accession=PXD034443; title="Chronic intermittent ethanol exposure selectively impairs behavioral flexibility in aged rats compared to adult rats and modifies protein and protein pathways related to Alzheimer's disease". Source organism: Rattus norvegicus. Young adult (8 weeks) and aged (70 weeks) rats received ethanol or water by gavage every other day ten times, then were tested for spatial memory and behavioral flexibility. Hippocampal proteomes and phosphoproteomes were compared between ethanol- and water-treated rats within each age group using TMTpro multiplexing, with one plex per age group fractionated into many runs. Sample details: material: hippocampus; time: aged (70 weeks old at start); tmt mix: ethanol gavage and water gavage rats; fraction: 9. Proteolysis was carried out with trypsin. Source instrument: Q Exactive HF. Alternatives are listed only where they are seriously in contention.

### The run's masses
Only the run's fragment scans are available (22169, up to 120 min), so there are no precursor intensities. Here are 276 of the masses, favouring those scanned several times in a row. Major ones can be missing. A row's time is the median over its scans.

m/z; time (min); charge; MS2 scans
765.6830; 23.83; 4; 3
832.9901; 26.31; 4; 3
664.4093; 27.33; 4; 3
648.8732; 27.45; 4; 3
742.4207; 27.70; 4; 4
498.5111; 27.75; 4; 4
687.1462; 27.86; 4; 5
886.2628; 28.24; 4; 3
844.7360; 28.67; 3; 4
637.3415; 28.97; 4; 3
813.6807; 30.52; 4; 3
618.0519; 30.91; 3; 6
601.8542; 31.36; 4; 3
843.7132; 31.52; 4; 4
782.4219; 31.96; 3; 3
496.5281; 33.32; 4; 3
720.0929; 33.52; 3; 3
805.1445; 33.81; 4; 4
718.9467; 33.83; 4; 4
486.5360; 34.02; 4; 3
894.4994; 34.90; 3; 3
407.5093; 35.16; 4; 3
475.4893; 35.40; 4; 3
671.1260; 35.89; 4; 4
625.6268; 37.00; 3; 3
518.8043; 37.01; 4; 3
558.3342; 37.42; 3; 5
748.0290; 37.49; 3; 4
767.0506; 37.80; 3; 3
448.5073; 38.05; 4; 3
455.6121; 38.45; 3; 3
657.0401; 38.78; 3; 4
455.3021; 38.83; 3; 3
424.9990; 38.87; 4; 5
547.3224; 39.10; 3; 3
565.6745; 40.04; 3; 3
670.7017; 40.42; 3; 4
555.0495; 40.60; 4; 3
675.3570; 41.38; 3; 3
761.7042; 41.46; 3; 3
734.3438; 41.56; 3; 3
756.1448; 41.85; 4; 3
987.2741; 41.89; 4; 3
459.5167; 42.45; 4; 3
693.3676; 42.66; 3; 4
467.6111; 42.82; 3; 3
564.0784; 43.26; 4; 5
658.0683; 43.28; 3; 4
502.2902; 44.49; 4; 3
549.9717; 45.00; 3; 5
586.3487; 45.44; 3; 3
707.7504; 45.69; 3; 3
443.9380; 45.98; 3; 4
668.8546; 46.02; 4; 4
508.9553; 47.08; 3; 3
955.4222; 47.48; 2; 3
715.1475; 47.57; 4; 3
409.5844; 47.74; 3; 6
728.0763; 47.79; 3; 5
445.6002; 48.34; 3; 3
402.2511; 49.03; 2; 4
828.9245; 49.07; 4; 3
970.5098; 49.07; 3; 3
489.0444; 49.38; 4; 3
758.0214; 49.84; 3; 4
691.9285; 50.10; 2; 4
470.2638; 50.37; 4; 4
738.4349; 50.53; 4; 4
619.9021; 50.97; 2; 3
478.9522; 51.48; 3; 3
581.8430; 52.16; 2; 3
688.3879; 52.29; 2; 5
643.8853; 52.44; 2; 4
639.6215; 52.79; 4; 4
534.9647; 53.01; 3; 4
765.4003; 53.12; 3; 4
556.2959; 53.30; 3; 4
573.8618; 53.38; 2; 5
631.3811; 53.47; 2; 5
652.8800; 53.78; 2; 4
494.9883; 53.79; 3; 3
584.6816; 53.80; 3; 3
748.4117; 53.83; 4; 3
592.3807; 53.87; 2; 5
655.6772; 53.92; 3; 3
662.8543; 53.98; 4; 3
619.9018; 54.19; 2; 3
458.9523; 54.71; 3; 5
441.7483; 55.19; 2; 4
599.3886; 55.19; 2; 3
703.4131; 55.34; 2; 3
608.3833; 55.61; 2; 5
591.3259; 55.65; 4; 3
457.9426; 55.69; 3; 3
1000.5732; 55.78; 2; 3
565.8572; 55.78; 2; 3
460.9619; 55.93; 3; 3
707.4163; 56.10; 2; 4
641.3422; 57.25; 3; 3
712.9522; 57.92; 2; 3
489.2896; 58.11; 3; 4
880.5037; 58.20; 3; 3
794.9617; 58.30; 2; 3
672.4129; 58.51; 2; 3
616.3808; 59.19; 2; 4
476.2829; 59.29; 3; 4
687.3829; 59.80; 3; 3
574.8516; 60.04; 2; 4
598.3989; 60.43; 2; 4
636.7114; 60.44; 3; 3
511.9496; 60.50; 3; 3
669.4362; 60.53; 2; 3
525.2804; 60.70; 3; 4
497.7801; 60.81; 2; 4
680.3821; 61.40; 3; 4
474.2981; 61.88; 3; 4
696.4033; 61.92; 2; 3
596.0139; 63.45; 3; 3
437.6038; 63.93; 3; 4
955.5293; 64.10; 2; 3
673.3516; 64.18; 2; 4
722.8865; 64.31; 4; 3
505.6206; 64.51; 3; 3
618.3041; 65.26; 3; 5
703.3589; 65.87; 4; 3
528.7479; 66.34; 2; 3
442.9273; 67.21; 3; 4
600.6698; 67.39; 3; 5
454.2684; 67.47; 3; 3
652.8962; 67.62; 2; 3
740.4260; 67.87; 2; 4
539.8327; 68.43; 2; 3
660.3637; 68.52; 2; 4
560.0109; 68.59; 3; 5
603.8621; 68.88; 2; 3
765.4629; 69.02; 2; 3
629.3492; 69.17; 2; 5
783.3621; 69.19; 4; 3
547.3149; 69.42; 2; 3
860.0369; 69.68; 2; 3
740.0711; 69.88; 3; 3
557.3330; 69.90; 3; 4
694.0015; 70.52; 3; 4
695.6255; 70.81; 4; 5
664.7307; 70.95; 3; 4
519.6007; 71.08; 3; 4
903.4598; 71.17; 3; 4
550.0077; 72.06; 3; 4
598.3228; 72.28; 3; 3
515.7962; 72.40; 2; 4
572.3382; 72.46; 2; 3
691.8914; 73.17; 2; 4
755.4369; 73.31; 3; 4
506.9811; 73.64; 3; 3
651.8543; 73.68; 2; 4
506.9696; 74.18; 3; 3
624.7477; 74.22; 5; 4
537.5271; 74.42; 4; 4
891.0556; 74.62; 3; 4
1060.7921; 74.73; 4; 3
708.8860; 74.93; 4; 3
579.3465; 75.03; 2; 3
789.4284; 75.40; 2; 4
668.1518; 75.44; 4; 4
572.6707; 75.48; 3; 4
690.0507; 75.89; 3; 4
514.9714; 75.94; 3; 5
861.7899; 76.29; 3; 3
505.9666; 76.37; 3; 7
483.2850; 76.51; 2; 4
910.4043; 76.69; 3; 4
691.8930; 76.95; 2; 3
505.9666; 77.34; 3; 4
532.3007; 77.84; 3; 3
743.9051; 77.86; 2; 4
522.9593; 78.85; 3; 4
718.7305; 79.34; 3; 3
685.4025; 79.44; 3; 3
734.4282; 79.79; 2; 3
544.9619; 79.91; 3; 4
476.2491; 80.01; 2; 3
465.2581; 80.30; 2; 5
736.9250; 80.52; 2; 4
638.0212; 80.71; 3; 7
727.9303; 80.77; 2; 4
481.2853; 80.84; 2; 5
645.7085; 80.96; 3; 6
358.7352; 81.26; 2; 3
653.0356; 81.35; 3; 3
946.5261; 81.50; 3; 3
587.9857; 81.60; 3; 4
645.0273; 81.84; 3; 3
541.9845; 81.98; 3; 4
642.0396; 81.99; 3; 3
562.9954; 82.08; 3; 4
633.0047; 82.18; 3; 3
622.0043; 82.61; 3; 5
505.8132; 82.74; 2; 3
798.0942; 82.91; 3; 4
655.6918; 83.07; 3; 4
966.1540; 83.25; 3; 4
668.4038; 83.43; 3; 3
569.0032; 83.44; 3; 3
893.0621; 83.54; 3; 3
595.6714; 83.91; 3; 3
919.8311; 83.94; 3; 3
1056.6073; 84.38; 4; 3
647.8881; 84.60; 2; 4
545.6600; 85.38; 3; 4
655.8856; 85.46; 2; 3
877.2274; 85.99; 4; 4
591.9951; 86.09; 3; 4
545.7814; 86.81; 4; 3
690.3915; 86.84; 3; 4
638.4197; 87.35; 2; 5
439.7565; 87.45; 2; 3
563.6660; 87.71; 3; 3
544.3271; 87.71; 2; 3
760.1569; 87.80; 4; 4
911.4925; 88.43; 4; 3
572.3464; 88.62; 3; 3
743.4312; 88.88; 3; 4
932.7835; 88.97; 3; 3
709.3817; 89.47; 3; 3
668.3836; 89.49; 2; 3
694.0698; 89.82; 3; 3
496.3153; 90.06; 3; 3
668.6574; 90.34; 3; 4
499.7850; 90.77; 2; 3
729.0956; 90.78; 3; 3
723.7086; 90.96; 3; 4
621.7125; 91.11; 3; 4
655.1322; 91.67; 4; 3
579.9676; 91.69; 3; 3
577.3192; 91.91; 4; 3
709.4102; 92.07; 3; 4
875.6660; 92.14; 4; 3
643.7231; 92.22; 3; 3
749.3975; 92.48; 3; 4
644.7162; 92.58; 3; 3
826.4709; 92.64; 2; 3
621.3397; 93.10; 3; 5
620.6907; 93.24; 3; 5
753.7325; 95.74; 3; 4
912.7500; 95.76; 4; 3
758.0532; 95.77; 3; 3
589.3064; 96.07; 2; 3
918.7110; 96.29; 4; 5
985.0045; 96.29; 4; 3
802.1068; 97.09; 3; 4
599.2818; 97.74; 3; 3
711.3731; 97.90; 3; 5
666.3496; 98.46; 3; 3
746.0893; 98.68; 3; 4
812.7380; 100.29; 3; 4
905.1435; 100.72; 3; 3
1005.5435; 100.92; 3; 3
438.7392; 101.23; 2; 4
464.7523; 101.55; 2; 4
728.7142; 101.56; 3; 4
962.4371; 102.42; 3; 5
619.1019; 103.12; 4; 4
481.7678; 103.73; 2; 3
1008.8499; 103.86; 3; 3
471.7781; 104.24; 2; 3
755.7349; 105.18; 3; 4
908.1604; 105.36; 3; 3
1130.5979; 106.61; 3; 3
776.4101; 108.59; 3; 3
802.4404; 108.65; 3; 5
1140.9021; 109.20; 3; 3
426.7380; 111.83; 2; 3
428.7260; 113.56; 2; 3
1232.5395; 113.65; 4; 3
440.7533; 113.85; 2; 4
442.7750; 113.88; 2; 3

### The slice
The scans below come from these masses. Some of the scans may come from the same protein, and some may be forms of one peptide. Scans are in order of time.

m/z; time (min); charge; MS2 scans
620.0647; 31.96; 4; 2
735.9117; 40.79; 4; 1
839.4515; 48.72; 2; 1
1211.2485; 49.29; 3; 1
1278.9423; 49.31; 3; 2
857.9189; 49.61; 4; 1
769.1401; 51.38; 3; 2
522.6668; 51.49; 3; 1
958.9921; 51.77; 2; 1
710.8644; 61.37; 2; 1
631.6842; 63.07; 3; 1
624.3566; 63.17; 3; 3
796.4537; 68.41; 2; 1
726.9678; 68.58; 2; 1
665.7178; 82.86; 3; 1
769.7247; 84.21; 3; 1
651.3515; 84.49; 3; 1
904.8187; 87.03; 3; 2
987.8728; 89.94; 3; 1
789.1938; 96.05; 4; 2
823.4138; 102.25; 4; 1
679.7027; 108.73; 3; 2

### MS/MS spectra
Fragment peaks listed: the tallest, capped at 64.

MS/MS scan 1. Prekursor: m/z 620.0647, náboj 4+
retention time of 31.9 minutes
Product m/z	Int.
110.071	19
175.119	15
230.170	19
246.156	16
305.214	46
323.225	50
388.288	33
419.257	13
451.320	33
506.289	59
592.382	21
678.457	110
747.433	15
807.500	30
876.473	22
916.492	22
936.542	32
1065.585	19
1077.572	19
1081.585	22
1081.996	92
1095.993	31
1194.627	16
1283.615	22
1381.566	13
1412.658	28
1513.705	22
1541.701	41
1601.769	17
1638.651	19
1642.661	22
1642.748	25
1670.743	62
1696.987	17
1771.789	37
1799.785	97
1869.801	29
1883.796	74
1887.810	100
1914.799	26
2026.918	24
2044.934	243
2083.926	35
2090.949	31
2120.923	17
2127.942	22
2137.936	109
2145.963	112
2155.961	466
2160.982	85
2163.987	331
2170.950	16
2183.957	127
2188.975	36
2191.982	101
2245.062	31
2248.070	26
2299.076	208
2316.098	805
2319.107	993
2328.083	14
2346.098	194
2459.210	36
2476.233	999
Peak identities: -
Putative IDs: none found

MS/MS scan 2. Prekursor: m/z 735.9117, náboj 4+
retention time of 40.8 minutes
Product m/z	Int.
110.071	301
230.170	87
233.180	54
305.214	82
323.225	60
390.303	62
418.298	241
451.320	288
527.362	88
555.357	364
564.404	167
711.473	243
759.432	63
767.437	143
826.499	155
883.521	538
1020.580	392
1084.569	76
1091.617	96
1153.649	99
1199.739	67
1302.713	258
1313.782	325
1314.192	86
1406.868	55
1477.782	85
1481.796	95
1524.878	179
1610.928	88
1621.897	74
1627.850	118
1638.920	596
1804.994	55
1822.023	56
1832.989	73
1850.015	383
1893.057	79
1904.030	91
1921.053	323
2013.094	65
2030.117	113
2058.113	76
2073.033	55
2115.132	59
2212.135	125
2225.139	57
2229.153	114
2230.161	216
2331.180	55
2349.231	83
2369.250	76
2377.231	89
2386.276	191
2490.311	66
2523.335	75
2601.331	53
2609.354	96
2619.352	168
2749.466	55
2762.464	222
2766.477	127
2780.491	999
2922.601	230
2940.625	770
Peak identities:
- 110.071: immonium H
- 305.214: tag ion
- 390.303: a1
- 418.298: b1
- 451.320: y1
- 527.362: a2
- 555.357: b2
- 564.404: y2
- 711.473: y3
- 759.432: internal-PDK(+304.21)N
- 767.437: b4
- 826.499: y4
- 883.521: y5
- 1020.580: y6
- 1091.617: y7
- 1199.739: b5
- 1302.713: y9
- 1313.782: b6
- 1524.878: b8
- 1610.928: a9
- 1621.897: b9-NH3
- 1627.850: y12
- 1638.920: b9
- 1822.023: a11
- 1832.989: b11-NH3
- 1850.015: b11
- 1893.057: a12
- 1904.030: b12-NH3
- 1921.053: b12
- 2030.117: a13
- 2058.113: b13
- 2115.132: b14
- 2212.135: b15-H2O
- 2230.161: b15
- 2349.231: a16
- 2369.250: y16-NH3
- 2377.231: b16
- 2386.276: y16
- 2490.311: b17
- 2523.335: y17
- 2940.625: parent
Putative IDs:
1. (+304.21)-LHPDK(+304.21)NPNNPNAHGDFLK(+304.21) 99%
Source protein: DnaJ homolog subfamily C member 10 (Dnajc10, Q498R3)

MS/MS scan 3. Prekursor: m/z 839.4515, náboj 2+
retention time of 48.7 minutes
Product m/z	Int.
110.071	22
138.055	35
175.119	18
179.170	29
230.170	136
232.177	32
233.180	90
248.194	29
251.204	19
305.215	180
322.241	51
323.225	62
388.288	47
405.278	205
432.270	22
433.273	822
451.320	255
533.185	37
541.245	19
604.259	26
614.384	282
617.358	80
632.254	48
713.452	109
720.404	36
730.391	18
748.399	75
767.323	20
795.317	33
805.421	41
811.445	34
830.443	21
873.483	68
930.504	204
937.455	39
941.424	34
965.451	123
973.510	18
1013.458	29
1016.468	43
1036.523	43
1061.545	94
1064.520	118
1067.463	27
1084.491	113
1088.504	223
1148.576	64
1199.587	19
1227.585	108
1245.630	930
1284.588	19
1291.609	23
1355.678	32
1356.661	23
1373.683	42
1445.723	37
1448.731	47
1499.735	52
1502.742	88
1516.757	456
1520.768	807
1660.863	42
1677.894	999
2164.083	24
Peak identities:
- 305.215: tag ion
- 405.278: a1
- 433.273: b1
- 451.320: y1
- 533.185: internal-PSMGC(+57.02)
- 614.384: y2
- 617.358: b3
- 632.254: internal-PSMGC(+57.02)V
- 713.452: y3
- 720.404: a4
- 730.391: b4-H2O
- 748.399: b4
- 805.421: b5
- 830.443: parent-H2O++
- 873.483: y4
- 930.504: y5
- 937.455: a6
- 965.451: b6
- 1036.523: a7
- 1061.545: y6
- 1064.520: b7
- 1148.576: y7
- 1199.587: a8
- 1227.585: b8
- 1245.630: y8
- 1677.894: parent
Putative IDs:
1. (+304.21)-QPSMGC(+57.02)VYK(+304.21) 99%
Source protein: Nicotinate phosphoribosyltransferase (Naprt, Q6XQN1)

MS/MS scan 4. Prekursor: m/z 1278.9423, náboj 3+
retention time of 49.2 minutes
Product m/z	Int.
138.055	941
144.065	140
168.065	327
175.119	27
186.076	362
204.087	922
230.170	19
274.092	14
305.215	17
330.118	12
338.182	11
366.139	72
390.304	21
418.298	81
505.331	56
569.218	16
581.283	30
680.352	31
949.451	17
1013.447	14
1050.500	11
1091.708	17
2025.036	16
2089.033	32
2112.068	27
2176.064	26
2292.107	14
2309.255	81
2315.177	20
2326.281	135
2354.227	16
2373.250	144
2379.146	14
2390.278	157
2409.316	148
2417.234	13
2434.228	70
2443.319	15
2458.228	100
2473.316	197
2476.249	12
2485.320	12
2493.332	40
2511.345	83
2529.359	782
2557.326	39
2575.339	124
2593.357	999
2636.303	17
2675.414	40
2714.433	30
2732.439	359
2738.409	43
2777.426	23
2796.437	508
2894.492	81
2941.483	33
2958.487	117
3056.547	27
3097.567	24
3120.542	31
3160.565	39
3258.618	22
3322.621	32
Peak identities:
- 138.055: HexNAc fragment
- 144.065: HexNAc fragment
- 168.065: HexNAc-2H2O
- 175.119: y1
- 186.076: HexNAc-H2O
- 204.087: HexNAc
- 305.215: tag ion
- 338.182: y2
- 366.139: HexHexNAc
- 390.304: a1
- 418.298: b1
- 505.331: b2
- 581.283: y4
- 680.352: y5
- 949.451: y8-CH4SO
- 1013.447: y8
- 1050.500: y9-CH4SO
- 1091.708: b5
- 2390.278: Y0
- 2593.357: Y1
- 2796.437: Y2
- 2958.487: Y3
- 3120.542: Y4
Putative IDs:
1. (+304.21)-ISPGK(+304.21)NATGM(+15.99)EVGWYR carrying about 1445 Da of N-glycan of unsettled composition 90%
Source protein: Myelin-oligodendrocyte glycoprotein (Mog, Q63345)

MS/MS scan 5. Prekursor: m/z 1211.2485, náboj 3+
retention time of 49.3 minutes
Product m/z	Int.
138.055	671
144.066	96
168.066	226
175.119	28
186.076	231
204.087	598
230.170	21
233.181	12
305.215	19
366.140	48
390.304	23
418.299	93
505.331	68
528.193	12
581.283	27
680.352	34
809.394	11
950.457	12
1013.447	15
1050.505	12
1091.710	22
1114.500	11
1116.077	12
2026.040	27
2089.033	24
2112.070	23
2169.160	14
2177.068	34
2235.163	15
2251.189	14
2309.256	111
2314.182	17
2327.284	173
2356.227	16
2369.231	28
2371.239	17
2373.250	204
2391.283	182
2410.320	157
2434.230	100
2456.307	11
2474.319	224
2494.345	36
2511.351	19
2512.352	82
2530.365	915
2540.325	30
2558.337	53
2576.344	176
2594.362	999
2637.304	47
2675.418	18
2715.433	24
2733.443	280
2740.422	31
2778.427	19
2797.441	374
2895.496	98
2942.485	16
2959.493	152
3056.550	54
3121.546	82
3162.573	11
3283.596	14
Peak identities: -
Putative IDs: not identified

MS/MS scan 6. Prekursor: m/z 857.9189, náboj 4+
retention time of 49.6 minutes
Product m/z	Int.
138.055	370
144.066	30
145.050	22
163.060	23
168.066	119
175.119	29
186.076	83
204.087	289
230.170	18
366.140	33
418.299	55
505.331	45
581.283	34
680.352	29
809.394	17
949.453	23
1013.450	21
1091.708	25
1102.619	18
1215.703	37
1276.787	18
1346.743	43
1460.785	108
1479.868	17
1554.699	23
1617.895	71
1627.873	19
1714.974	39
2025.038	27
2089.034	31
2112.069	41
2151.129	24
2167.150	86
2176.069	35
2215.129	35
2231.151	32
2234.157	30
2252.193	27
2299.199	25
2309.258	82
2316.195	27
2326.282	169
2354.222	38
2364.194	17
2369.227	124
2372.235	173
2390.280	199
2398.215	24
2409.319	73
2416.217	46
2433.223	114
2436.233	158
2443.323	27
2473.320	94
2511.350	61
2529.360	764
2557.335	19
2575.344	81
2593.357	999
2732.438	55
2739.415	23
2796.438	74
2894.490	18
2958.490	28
Peak identities:
- 138.055: HexNAc fragment
- 144.066: HexNAc fragment
- 168.066: HexNAc-2H2O
- 175.119: y1
- 186.076: HexNAc-H2O
- 204.087: HexNAc
- 366.140: HexHexNAc
- 418.299: b1
- 505.331: b2
- 581.283: y4
- 680.352: y5
- 809.394: y6
- 949.453: y8-CH4SO
- 1013.450: y8
- 1091.708: b5
- 1276.787: b7
- 2390.280: Y0
- 2593.357: Y1
- 2739.415: Y1+Fuc
- 2796.438: Y2
- 2958.490: Y3
Putative IDs:
1. (+304.21)-ISPGK(+304.21)N(+1038.38)ATGM(+15.99)EVGWYR 90%
Source protein: Myelin-oligodendrocyte glycoprotein (Mog, Q63345)

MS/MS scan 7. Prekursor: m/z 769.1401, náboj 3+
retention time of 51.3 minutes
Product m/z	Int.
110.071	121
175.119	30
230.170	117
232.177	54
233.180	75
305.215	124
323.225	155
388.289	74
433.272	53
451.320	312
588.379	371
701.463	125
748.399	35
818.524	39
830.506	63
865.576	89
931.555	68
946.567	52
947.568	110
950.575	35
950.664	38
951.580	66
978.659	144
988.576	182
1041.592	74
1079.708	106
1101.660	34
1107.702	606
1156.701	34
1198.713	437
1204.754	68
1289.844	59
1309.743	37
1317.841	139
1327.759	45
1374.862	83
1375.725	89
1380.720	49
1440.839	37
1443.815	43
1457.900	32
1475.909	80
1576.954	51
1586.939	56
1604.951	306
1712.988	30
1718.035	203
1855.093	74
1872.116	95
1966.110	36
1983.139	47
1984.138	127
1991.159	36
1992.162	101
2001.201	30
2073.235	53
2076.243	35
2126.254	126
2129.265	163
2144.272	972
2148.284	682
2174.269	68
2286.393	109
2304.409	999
Peak identities:
- 110.071: immonium H
- 305.215: tag ion
- 433.272: b1
- 451.320: y1
- 588.379: y2
- 701.463: y3
- 830.506: y4
- 865.576: b2
- 931.555: y5
- 950.664: a3
- 978.659: b3
- 988.576: y6
- 1079.708: a4
- 1101.660: y7
- 1107.702: b4
- 1198.713: y8
- 1204.754: b5
- 1289.844: a6
- 1309.743: y9-H2O
- 1317.841: b6
- 1327.759: y9
- 1374.862: b7
- 1440.839: y10
- 1457.900: b8-H2O
- 1475.909: b8
- 1576.954: a9
- 1586.939: b9-H2O
- 1604.951: b9
- 1718.035: b10
- 1855.093: b11
Putative IDs:
1. (+304.21)-QK(+304.21)LEPLGTELHK(+304.21) 99%
Source protein: Apolipoprotein A-I (Apoa1, P04639)

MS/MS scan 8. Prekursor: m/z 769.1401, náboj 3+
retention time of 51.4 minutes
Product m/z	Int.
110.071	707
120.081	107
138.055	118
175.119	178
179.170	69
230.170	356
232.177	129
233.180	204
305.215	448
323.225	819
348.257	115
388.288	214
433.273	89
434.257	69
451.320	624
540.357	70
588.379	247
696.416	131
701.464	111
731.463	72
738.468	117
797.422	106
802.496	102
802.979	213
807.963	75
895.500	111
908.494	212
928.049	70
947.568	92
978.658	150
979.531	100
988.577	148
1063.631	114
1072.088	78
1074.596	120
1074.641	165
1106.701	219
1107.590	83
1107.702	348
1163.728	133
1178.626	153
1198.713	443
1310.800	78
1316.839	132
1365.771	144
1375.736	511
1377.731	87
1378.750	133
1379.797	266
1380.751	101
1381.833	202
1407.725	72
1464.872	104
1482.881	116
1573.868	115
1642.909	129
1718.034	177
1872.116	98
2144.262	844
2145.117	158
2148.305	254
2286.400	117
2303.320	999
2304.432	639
The same precursor as scan 7 and at about the same time. Shared peaks include that scan's b3, b4, b10, y1, y2, y3, y6 and y8.
Peak identities:
- 110.071: immonium H
- 305.215: tag ion
- 433.273: b1
- 451.320: y1
- 588.379: y2
- 701.464: y3
- 802.979: b9++
- 928.049: b11++
- 978.658: b3
- 988.577: y6
- 1107.702: b4
- 1198.713: y8
- 1718.034: b10
Putative IDs:
1. (+304.21)-QK(+304.21)LEPLGTELHK(+304.21) 99%
Source protein: Apolipoprotein A-I (Apoa1, P04639)

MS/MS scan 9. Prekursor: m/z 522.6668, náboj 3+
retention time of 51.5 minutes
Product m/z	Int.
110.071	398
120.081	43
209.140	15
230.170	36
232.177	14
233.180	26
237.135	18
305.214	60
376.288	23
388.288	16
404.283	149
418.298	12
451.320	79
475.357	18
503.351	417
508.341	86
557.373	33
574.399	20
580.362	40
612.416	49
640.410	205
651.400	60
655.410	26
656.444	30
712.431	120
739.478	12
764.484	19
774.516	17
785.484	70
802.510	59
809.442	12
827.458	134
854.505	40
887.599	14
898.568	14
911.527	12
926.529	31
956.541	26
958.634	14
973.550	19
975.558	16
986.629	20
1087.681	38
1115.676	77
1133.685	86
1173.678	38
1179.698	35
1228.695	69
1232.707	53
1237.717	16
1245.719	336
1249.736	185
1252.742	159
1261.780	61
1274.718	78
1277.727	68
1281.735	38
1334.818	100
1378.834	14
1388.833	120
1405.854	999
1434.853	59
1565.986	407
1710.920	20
Peak identities:
- 305.214: tag ion
- 418.298: b1
- 451.320: y1
- 557.373: b2-NH3
- 574.399: b2
- 580.362: y2
- 651.400: y3
- 656.444: b3-NH3
- 764.484: y4
- 774.516: a4
- 785.484: b4-NH3
- 802.510: b4
- 898.568: b5-NH3
- 958.634: a6
- 975.558: y6-NH3
- 986.629: b6
- 1087.681: a7
- 1115.676: b7
- 1565.986: parent
Putative IDs:
1. (+304.21)-LRVELAEK(+304.21) 90%
Source protein: Myosin-10 (Myh10, Q9JLT0)

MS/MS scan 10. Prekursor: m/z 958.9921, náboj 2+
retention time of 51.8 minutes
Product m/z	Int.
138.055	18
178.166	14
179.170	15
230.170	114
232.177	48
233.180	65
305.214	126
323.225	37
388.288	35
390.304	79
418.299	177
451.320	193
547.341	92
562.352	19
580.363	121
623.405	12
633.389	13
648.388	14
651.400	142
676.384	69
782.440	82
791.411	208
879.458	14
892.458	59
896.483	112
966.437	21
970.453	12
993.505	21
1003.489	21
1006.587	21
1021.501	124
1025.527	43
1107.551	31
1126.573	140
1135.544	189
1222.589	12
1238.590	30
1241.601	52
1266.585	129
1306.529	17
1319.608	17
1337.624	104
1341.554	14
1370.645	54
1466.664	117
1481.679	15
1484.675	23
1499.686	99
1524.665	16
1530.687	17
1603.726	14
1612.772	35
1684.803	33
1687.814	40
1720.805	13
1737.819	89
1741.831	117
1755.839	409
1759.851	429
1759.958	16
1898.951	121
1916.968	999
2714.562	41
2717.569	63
Peak identities:
- 305.214: tag ion
- 390.304: a1
- 418.299: b1
- 451.320: y1
- 547.341: b2
- 562.352: y2-H2O
- 580.363: y2
- 633.389: y3-H2O
- 648.388: a3
- 651.400: y3
- 676.384: b3
- 782.440: y4
- 791.411: b4
- 879.458: y5-NH3
- 892.458: b5
- 896.483: y5
- 993.505: a6
- 1003.489: b6-H2O
- 1021.501: b6
- 1025.527: y6
- 1107.551: a7
- 1126.573: y7
- 1135.544: b7
- 1238.590: a8
- 1241.601: y8
- 1266.585: b8
- 1319.608: b9-H2O
- 1337.624: b9
- 1370.645: y9
- 1466.664: b10
- 1481.679: y10-H2O
- 1499.686: y10
- 1916.968: parent
Putative IDs:
1. (+304.21)-IEEDTENMAEK(+304.21) 99%
Source protein: VPS37B subunit of ESCRT-I (Vps37b, A0A8I6ACY9)

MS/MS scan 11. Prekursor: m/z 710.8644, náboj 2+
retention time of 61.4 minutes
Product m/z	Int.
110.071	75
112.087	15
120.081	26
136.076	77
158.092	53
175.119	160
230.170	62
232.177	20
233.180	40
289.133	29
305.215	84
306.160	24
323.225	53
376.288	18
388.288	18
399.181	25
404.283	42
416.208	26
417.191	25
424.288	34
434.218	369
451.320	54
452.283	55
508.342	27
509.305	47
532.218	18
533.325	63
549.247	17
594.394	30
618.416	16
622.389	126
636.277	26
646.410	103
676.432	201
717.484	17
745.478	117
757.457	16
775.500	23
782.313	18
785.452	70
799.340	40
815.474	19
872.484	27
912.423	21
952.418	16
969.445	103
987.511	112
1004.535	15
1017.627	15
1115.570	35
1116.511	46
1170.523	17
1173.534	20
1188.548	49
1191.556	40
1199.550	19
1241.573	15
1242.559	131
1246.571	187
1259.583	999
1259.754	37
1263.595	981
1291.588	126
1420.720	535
Peak identities:
- 112.087: immonium R-NH3
- 120.081: immonium F
- 136.076: immonium Y
- 158.092: y1-NH3
- 175.119: y1
- 289.133: y2-NH3
- 305.215: tag ion
- 306.160: y2
- 416.208: y3-H2O
- 417.191: y3-NH3
- 424.288: a1
- 434.218: y3
- 452.283: b1
- 509.305: b2
- 532.218: y4-NH3
- 549.247: y4
- 594.394: a3
- 622.389: b3
- 636.277: y5
- 757.457: a4
- 782.313: y6-NH3
- 785.452: b4
- 799.340: y6
- 872.484: b5
- 912.423: y7
- 952.418: y8-NH3
- 969.445: y8
- 987.511: b6
- 1115.570: b7
- 1420.720: parent
Putative IDs:
1. (+304.21)-FGLYSDQMR 99%
Source protein: Apolipoprotein A-I (Apoa1, P04639)

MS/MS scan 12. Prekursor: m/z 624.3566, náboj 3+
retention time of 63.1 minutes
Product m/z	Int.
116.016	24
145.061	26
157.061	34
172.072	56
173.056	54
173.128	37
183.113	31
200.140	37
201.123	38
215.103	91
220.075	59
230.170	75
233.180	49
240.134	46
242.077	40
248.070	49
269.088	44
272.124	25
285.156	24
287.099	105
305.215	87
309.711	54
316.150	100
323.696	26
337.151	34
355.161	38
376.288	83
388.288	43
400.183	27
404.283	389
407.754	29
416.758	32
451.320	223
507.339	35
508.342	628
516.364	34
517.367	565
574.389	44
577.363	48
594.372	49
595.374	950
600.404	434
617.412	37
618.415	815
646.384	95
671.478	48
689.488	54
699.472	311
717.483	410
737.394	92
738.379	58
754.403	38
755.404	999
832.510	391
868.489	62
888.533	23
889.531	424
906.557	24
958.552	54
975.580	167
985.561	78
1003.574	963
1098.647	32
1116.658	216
Peak identities:
- 145.061: internal-SG
- 172.072: internal-GN
- 173.056: internal-DG
- 173.128: internal-TV-CO
- 183.113: internal-TV-H2O
- 201.123: internal-TV
- 215.103: internal-VD
- 220.075: internal-C(+57.02)S-CO
- 248.070: internal-C(+57.02)S
- 272.124: internal-VDG
- 285.156: internal-GNI
- 287.099: internal-DGN
- 305.215: tag ion
- 316.150: internal-TVD
- 376.288: a1
- 400.183: internal-DGNI
- 404.283: b1
- 451.320: y1
- 508.342: y2
- 517.367: b2
- 577.363: y3-H2O
- 595.374: y3
- 600.404: b3-H2O
- 618.415: b3
- 689.488: a4
- 699.472: b4-H2O
- 717.483: b4
- 737.394: y4-H2O
- 738.379: y4-NH3
- 755.404: y4
- 832.510: b5
- 868.489: y5
- 889.531: b6
- 975.580: a7
- 985.561: b7-H2O
- 1003.574: b7
- 1098.647: b8-H2O
- 1116.658: b8
Putative IDs:
1. (+304.21)-VITVDGNIC(+57.02)SGK(+304.21) 99%
Source protein: NADH dehydrogenase [ubiquinone] 1 alpha subcomplex subunit 10, mitochondrial (Ndufa10, Q561S0)

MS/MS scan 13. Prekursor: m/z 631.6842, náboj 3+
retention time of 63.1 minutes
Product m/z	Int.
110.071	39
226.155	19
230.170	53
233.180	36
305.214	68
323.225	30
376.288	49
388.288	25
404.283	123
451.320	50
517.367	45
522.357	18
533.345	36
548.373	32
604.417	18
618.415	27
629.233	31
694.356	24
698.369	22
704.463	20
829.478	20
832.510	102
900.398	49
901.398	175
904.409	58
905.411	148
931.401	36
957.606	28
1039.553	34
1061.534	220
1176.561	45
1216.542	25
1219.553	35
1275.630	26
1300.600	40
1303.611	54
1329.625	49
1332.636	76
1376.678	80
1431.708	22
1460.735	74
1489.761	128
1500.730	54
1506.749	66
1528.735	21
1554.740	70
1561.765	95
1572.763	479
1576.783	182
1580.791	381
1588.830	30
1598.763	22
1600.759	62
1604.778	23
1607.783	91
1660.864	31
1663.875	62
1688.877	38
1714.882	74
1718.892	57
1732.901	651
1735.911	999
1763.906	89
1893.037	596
Peak identities:
- 305.214: tag ion
- 376.288: a1
- 404.283: b1
- 451.320: y1
- 517.367: b2
- 618.415: b3
- 1039.553: y7
- 1176.561: y8
- 1275.630: y9
- 1376.678: y10
- 1489.761: y11
- 1893.037: parent
Putative IDs:
1. (+304.21)-VITVDGNIC(+57.02)SGK(+304.21) with a sodium ion in place of a proton (+21.982 Da) (unlocalised) 40%
Source protein: NADH dehydrogenase [ubiquinone] 1 alpha subcomplex subunit 10, mitochondrial (Ndufa10, Q561S0), if the peptide is right

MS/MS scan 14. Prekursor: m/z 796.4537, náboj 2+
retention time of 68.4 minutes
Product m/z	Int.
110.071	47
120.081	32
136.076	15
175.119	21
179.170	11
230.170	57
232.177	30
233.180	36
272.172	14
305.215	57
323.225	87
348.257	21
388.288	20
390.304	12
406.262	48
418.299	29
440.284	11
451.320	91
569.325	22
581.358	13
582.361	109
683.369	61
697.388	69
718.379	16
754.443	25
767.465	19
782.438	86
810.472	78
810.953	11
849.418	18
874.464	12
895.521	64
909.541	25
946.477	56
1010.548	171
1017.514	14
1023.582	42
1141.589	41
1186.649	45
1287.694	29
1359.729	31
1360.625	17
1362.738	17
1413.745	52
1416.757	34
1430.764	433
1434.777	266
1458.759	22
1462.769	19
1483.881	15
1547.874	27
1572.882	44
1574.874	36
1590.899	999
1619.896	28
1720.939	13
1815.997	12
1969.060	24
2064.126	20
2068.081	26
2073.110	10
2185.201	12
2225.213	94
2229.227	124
Peak identities:
- 136.076: immonium Y
- 305.215: tag ion
- 406.262: b1
- 451.320: y1
- 569.325: b2
- 582.361: y2
- 683.369: b3
- 697.388: y3
- 754.443: a4
- 782.438: b4
- 810.472: y4
- 895.521: b5
- 909.541: y5
- 1010.548: b6
- 1023.582: y6
- 1141.589: b7
- 1186.649: y7
Putative IDs:
1. (+304.21)-TYNVLDMK(+304.21) 99%
Source protein: Complement C4 (C4, P08649)

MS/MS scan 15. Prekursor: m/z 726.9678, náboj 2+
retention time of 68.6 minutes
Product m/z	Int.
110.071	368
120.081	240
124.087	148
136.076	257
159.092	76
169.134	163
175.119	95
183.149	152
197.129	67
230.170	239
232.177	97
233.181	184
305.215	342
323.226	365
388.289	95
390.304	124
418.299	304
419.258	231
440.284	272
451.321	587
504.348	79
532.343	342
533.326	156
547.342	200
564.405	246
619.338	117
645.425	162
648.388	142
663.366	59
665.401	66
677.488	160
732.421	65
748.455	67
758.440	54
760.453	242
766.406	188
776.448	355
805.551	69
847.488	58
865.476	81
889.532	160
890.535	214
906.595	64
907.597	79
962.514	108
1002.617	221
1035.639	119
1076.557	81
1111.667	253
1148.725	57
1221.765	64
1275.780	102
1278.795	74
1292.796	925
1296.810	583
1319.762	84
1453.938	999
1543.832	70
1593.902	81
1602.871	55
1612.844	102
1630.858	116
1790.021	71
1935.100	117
Peak identities:
- 305.215: tag ion
- 390.304: a1
- 418.299: b1
- 451.321: y1
- 547.342: b2
- 564.405: y2
- 648.388: b3
- 677.488: y3
- 748.455: a4
- 758.440: b4-H2O
- 776.448: b4
- 805.551: y4
- 889.532: b5
- 906.595: y5
- 1002.617: b6
- 1035.639: y6
Putative IDs:
1. (+304.21)-LETQLLK(+304.21) 99%
Source protein: Glutaredoxin-like protein (C18h5orf63, A0ABK0L350)

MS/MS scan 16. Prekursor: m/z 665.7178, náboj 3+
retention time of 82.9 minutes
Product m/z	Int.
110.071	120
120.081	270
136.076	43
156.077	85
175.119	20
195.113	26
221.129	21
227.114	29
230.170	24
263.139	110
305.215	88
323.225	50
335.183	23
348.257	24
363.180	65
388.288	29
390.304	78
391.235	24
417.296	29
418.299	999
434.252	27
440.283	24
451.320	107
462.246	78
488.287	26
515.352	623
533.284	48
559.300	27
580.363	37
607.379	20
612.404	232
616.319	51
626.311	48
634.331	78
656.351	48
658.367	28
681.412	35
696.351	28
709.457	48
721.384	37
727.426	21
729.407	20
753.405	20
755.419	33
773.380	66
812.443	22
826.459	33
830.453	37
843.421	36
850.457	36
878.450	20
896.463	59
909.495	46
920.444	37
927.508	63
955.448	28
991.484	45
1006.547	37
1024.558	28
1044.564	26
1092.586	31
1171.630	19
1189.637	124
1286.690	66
Peak identities:
- 110.071: immonium H
- 120.081: immonium F
- 195.113: internal-PP
- 263.139: y2
- 305.215: tag ion
- 363.180: internal-PAGH
- 390.304: a1
- 391.235: internal-PPPV
- 418.299: b1
- 462.246: internal-PAGHV
- 488.287: internal-PPPPV
- 515.352: b2
- 533.284: internal-PAGHVA
- 559.300: internal-PVPAGH
- 612.404: b3
- 709.457: b4
- 878.450: y9-H2O
- 896.463: y9
- 1092.586: y11
- 1171.630: y12-H2O
- 1189.637: y12
- 1286.690: y13
Putative IDs:
1. (+304.21)-IPPPPPPVPAGHVATPF 99%
Source protein: VPS37B subunit of ESCRT-I (Vps37b, A0A8I6ACY9)

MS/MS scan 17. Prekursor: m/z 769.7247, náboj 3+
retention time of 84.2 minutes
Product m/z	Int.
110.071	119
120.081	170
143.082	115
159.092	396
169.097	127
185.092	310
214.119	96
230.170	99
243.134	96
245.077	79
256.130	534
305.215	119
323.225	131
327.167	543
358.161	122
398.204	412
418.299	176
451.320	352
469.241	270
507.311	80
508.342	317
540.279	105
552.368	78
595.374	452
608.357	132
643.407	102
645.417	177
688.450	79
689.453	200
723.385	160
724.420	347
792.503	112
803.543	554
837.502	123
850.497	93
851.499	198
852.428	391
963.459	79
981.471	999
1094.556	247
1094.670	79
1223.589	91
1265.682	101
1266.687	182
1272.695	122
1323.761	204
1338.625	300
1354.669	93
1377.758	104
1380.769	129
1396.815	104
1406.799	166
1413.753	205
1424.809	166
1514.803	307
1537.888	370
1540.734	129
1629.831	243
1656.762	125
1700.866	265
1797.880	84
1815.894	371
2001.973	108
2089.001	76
Peak identities: -
Putative IDs: unassigned

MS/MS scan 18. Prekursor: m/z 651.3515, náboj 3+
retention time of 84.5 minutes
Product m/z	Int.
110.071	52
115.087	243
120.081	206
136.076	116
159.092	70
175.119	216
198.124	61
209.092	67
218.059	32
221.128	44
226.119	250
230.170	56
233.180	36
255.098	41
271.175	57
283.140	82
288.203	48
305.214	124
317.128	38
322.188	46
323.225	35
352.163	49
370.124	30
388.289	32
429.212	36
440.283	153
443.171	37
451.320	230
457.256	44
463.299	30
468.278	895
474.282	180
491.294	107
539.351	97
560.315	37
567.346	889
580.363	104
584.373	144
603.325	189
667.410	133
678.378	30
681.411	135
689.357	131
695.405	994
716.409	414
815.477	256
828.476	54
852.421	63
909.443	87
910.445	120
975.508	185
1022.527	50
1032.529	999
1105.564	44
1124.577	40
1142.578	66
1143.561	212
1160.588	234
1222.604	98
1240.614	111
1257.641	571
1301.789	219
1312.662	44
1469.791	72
Peak identities:
- 136.076: immonium Y
- 159.092: immonium W
- 175.119: y1
- 198.124: internal-QP-CO
- 218.059: internal-GC(+57.02)
- 226.119: internal-QP
- 271.175: y2-NH3
- 283.140: internal-PQG
- 288.203: y2
- 305.214: tag ion
- 317.128: internal-GC(+57.02)V
- 429.212: internal-LEW
- 440.283: a1
- 443.171: internal-PQGC(+57.02)
- 457.256: y3-NH3
- 468.278: b1
- 474.282: y3
- 539.351: a2
- 567.346: b2
- 603.325: y4
- 667.410: a3
- 678.378: b3-NH3
- 695.405: b3
- 716.409: y5
- 815.477: y6
- 975.508: y7
- 1032.529: y8
- 1142.578: y9-H2O
- 1143.561: y9-NH3
- 1160.588: y9
- 1240.614: y10-NH3
- 1257.641: y10
Putative IDs:
1. (+304.21)-YVQPQGC(+57.02)VLEWIR 99%
Source protein: Putative phospholipase B-like 2 (Plbd2, Q4QQW8)

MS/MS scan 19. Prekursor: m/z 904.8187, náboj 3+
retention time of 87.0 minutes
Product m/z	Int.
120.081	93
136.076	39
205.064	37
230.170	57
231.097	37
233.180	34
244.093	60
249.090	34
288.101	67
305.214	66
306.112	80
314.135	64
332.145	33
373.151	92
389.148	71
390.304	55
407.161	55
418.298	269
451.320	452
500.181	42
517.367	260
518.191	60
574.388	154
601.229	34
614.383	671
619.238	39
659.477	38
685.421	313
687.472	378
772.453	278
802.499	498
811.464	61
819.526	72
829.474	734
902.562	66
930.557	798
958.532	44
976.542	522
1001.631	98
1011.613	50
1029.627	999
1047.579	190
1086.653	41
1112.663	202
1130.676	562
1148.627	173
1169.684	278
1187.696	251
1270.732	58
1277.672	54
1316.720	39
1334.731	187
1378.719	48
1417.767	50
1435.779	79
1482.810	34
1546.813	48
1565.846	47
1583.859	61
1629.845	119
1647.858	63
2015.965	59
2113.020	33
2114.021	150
Peak identities:
- 120.081: immonium F
- 136.076: immonium Y
- 205.064: internal-GM(+15.99)
- 231.097: internal-TE
- 244.093: internal-DQ
- 249.090: internal-M(+15.99)T
- 288.101: internal-TGM(+15.99)-H2O
- 305.214: tag ion
- 306.112: internal-TGM(+15.99)
- 314.135: internal-TET-H2O
- 332.145: internal-TET
- 390.304: a1
- 407.161: internal-TGM(+15.99)T
- 418.298: b1
- 451.320: y1
- 517.367: b2
- 574.388: b3
- 614.383: y2
- 659.477: a4
- 685.421: y3
- 687.472: b4
- 772.453: y4
- 802.499: b5
- 811.464: y5-H2O
- 829.474: y5
- 902.562: a6
- 930.557: b6
- 958.532: y6-H2O
- 976.542: y6
- 1001.631: a7
- 1011.613: b7-H2O
- 1029.627: b7
- 1047.579: y7
- 1112.663: b8-H2O
- 1130.676: b8
- 1148.627: y8
- 1169.684: b9-H2O
- 1187.696: b9
- 1270.732: b10-CH4SO
- 1277.672: y9
- 1316.720: b10-H2O
- 1334.731: b10
- 1378.719: y10
- 1417.767: b11-H2O
- 1435.779: b11
- 1546.813: b12-H2O
- 1647.858: b13-H2O
Putative IDs:
1. (+304.21)-IVGLDQVTGM(+15.99)TETAFGSAYK(+304.21) 99%
Source protein: Myosin-10 (Myh10, Q9JLT0)

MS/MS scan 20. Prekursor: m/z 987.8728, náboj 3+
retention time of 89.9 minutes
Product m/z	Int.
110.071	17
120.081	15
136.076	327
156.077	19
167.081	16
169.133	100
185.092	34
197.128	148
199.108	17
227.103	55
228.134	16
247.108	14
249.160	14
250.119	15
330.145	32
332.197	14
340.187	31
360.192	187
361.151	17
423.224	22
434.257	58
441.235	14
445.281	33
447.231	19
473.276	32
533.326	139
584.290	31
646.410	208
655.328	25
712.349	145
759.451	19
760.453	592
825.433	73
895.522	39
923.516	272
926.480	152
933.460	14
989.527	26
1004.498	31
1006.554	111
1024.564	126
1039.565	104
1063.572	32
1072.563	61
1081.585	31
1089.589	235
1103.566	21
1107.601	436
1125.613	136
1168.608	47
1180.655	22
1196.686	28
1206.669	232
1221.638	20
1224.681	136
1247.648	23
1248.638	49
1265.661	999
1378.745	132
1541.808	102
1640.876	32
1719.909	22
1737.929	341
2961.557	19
Peak identities:
- 110.071: immonium H
- 136.076: immonium Y
- 169.133: internal-VP-CO
- 197.128: internal-VP
- 199.108: internal-PE-CO
- 227.103: internal-PE
- 228.134: internal-LN
- 340.187: internal-LPE
- 360.192: internal-PVY
- 434.257: b1
- 441.235: internal-PEIT
- 447.231: y4
- 473.276: internal-PVYL
- 533.326: b2
- 584.290: y5
- 646.410: b3
- 655.328: y6
- 712.349: y7
- 760.453: b4
- 825.433: y8
- 895.522: a5
- 923.516: b5
- 926.480: y9
- 1006.554: b6-H2O
- 1024.564: b6
- 1039.565: y10
- 1107.601: b7-H2O
- 1125.613: b7
- 1168.608: y11
- 1196.686: a8
- 1206.669: b8-H2O
- 1224.681: b8
- 1247.648: y12-H2O
- 1248.638: y12-NH3
- 1265.661: y12
- 1378.745: y13
- 1541.808: y14
- 1640.876: y15
- 1719.909: y16-H2O
- 1737.929: y16
Putative IDs:
1. (+304.21)-EVLNYTTVPVYLPEITIGAHQGSR 99%
Source protein: NADH dehydrogenase [ubiquinone] 1 alpha subcomplex subunit 10, mitochondrial (Ndufa10, Q561S0)

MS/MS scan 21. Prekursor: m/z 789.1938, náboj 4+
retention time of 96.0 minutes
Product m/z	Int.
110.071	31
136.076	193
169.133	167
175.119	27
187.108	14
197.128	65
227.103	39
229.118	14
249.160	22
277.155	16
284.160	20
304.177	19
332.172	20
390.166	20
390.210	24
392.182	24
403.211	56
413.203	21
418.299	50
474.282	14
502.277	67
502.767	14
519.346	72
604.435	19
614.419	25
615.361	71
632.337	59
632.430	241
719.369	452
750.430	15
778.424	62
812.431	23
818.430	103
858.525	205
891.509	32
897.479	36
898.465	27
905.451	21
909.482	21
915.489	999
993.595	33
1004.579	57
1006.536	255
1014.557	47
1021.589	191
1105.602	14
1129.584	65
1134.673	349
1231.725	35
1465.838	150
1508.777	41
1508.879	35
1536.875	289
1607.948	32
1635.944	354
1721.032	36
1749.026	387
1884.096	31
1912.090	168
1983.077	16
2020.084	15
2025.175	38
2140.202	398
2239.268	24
Peak identities:
- 110.071: immonium H
- 136.076: immonium Y
- 169.133: internal-VP-CO
- 175.119: y1
- 187.108: internal-VS
- 197.128: internal-VP
- 227.103: internal-PE
- 229.118: internal-ID
- 249.160: internal-YL-CO
- 277.155: internal-YL
- 284.160: internal-PVS
- 332.172: internal-PPH
- 390.166: internal-PEY
- 390.210: y3
- 392.182: internal-YID
- 403.211: internal-PPHA
- 413.203: internal-PVSE
- 418.299: b1
- 502.277: internal-PPHAV
- 519.346: b2
- 604.435: a3
- 614.419: b3-H2O
- 615.361: internal-PPHAVI
- 632.337: y5
- 632.430: b3
- 719.369: y6
- 818.430: y7
- 858.525: b5
- 897.479: y8-H2O
- 898.465: y8-NH3
- 915.489: y8
- 993.595: a6
- 1014.557: y9
- 1021.589: b6
- 1129.584: y10
- 1134.673: b7
- 1231.725: b8
- 1465.838: b10
- 1508.879: a11
- 1536.875: b11
- 1607.948: a12
- 1635.944: b12
- 1721.032: a13
- 1749.026: b13
- 1884.096: a14
- 1912.090: b14
- 2020.084: y18
- 2025.175: b15
- 2140.202: b16
- 2239.268: b17
Putative IDs:
1. (+304.21)-LTLPEYLPPHAVIYIDVPVSEIQSR 99%
Source protein: NADH dehydrogenase [ubiquinone] 1 alpha subcomplex subunit 10, mitochondrial (Ndufa10, Q561S0)

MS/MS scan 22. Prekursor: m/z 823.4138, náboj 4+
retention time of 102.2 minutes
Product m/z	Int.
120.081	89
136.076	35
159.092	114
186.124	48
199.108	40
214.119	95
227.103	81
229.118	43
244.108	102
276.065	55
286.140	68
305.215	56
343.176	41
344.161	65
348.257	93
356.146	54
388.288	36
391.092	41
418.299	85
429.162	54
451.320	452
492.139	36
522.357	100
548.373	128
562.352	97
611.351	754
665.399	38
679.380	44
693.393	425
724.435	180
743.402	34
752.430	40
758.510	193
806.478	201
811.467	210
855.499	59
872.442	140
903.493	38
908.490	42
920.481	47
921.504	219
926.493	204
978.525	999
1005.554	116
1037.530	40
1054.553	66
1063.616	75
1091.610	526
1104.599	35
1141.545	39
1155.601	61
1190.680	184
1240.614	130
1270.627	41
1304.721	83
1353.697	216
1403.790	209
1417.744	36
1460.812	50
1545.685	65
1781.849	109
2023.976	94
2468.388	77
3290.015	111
Peak identities:
- 159.092: immonium W
- 186.124: internal-VN-CO
- 214.119: internal-VN
- 229.118: internal-LD
- 244.108: internal-GW
- 276.065: internal-DC(+57.02)
- 286.140: internal-LDG
- 305.215: tag ion
- 343.176: internal-VGW
- 391.092: internal-DC(+57.02)D
- 418.299: b1
- 451.320: y1
- 492.139: internal-DC(+57.02)DT
- 562.352: b3
- 611.351: y2
- 665.399: a4
- 693.393: b4
- 724.435: y3
- 806.478: b5
- 811.467: y4
- 903.493: b6-H2O
- 908.490: y5-H2O
- 921.504: b6
- 926.493: y5
- 978.525: b7
- 1037.530: y6-NH3
- 1054.553: y6
- 1063.616: a8
- 1091.610: b8
- 1155.601: y7
- 1190.680: b9
- 1270.627: y8
- 1304.721: b10
- 1403.790: b11
- 1460.812: b12
- 1545.685: y10
Putative IDs:
1. (+304.21)-LSGMLDGLVNVGWVDC(+57.02)DTQDSLC(+57.02)K(+304.21) 99%
Source protein: DnaJ homolog subfamily C member 10 (Dnajc10, Q498R3)

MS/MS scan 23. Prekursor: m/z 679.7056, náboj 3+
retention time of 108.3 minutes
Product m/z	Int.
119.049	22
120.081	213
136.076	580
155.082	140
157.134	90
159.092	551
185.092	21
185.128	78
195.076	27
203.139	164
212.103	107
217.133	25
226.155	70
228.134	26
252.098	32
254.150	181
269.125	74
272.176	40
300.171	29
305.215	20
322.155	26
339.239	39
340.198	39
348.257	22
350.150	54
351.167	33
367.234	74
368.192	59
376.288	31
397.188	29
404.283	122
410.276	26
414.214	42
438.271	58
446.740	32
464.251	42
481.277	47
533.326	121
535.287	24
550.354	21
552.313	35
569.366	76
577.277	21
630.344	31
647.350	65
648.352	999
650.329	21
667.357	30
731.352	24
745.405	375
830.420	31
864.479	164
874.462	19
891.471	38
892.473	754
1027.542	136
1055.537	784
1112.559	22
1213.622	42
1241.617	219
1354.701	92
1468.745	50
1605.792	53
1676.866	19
Peak identities:
- 120.081: immonium F
- 136.076: immonium Y
- 155.082: internal-PG
- 159.092: immonium W
- 185.128: y2-H2O
- 203.139: y2
- 212.103: internal-NP
- 228.134: internal-IN
- 254.150: internal-PGV
- 269.125: internal-NPG
- 272.176: internal-WI-CO
- 300.171: internal-WI
- 305.215: tag ion
- 322.155: internal-YW-CO
- 350.150: internal-YW
- 367.234: internal-PGVL
- 368.192: internal-NPGV
- 376.288: a1
- 404.283: b1
- 414.214: internal-WIN
- 438.271: internal-PGVLA
- 533.326: b2
- 569.366: y6
- 577.277: internal-YWIN
- 630.344: b3-H2O
- 648.352: b3
- 745.405: b4
- 864.479: a5
- 874.462: b5-H2O
- 892.473: b5
- 1027.542: a6
- 1055.537: b6
- 1213.622: a7
- 1241.617: b7
- 1354.701: b8
- 1468.745: b9
- 1605.792: b11-NH3
Putative IDs:
1. (+304.21)-VEDPFYWINPGVLAL 99%
Source protein: Myelin-oligodendrocyte glycoprotein (Mog, Q63345)

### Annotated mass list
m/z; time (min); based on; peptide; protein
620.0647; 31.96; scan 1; unknown; -
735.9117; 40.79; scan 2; (+304.21)-LHPDK(+304.21)NPNNPNAHGDFLK(+304.21); Dnajc10
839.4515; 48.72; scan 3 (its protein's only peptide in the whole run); (+304.21)-QPSMGC(+57.02)VYK(+304.21); Naprt (rests on one peptide)
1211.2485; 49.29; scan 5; unknown; -
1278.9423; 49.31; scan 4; (+304.21)-ISPGK(+304.21)NATGM(+15.99)EVGWYR, glycosylated (about 1445 Da of glycan, composition uncertain); Mog
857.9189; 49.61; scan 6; (+304.21)-ISPGK(+304.21)N(+1038.38)ATGM(+15.99)EVGWYR; Mog
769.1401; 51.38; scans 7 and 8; (+304.21)-QK(+304.21)LEPLGTELHK(+304.21); Apoa1
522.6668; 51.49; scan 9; (+304.21)-LRVELAEK(+304.21); Myh10
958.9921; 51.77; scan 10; (+304.21)-IEEDTENMAEK(+304.21); Vps37b
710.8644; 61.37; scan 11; (+304.21)-FGLYSDQMR; Apoa1
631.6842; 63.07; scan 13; (+304.21)-VITVDGNIC(+57.02)SGK(+304.21) with a sodium ion in place of a proton (+21.982 Da) (unlocalised) (only a guess); Ndufa10, if the peptide is right
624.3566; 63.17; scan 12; (+304.21)-VITVDGNIC(+57.02)SGK(+304.21); Ndufa10
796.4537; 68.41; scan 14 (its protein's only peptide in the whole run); (+304.21)-TYNVLDMK(+304.21); C4 (rests on one peptide)
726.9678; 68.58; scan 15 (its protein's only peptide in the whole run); (+304.21)-LETQLLK(+304.21); C18h5orf63 (rests on one peptide)
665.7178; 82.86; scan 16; (+304.21)-IPPPPPPVPAGHVATPF; Vps37b
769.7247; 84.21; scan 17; unknown; -
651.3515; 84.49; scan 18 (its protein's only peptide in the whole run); (+304.21)-YVQPQGC(+57.02)VLEWIR; Plbd2 (rests on one peptide)
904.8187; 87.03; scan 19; (+304.21)-IVGLDQVTGM(+15.99)TETAFGSAYK(+304.21); Myh10
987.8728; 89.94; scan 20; (+304.21)-EVLNYTTVPVYLPEITIGAHQGSR; Ndufa10
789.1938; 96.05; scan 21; (+304.21)-LTLPEYLPPHAVIYIDVPVSEIQSR; Ndufa10
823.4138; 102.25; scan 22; (+304.21)-LSGMLDGLVNVGWVDC(+57.02)DTQDSLC(+57.02)K(+304.21); Dnajc10
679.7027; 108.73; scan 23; (+304.21)-VEDPFYWINPGVLAL; Mog

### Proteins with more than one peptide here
- Scans 2 and 22: 2 peptides of DnaJ homolog subfamily C member 10 (Dnajc10, Q498R3). These scans cover residues 62-79 and 279-302 of its 793 residues.
- Scans 4, 6 and 23: 2 peptides of Myelin-oligodendrocyte glycoprotein (Mog, Q63345). These scans cover residues 53-68 and 142-156 of its 245 residues.
- Scans 7, 8 and 11: 2 peptides of Apolipoprotein A-I (Apoa1, P04639). These scans cover residues 140-151 and 182-190 of its 259 residues.
- Scans 9 and 19: 2 peptides of Myosin-10 (Myh10, Q9JLT0). These scans cover residues 625-644 and 1274-1281 of its 1976 residues.
- Scans 10 and 16: 2 peptides of VPS37B subunit of ESCRT-I (Vps37b, A0A8I6ACY9). These scans cover residues 122-132 and 212-228 of its 290 residues.
- Scans 12, 20 and 21: 3 peptides of NADH dehydrogenase [ubiquinone] 1 alpha subcomplex subunit 10, mitochondrial (Ndufa10, Q561S0). These scans cover residues 59-70, 193-217 and 303-326 of its 355 residues. Scan 13 may belong here too.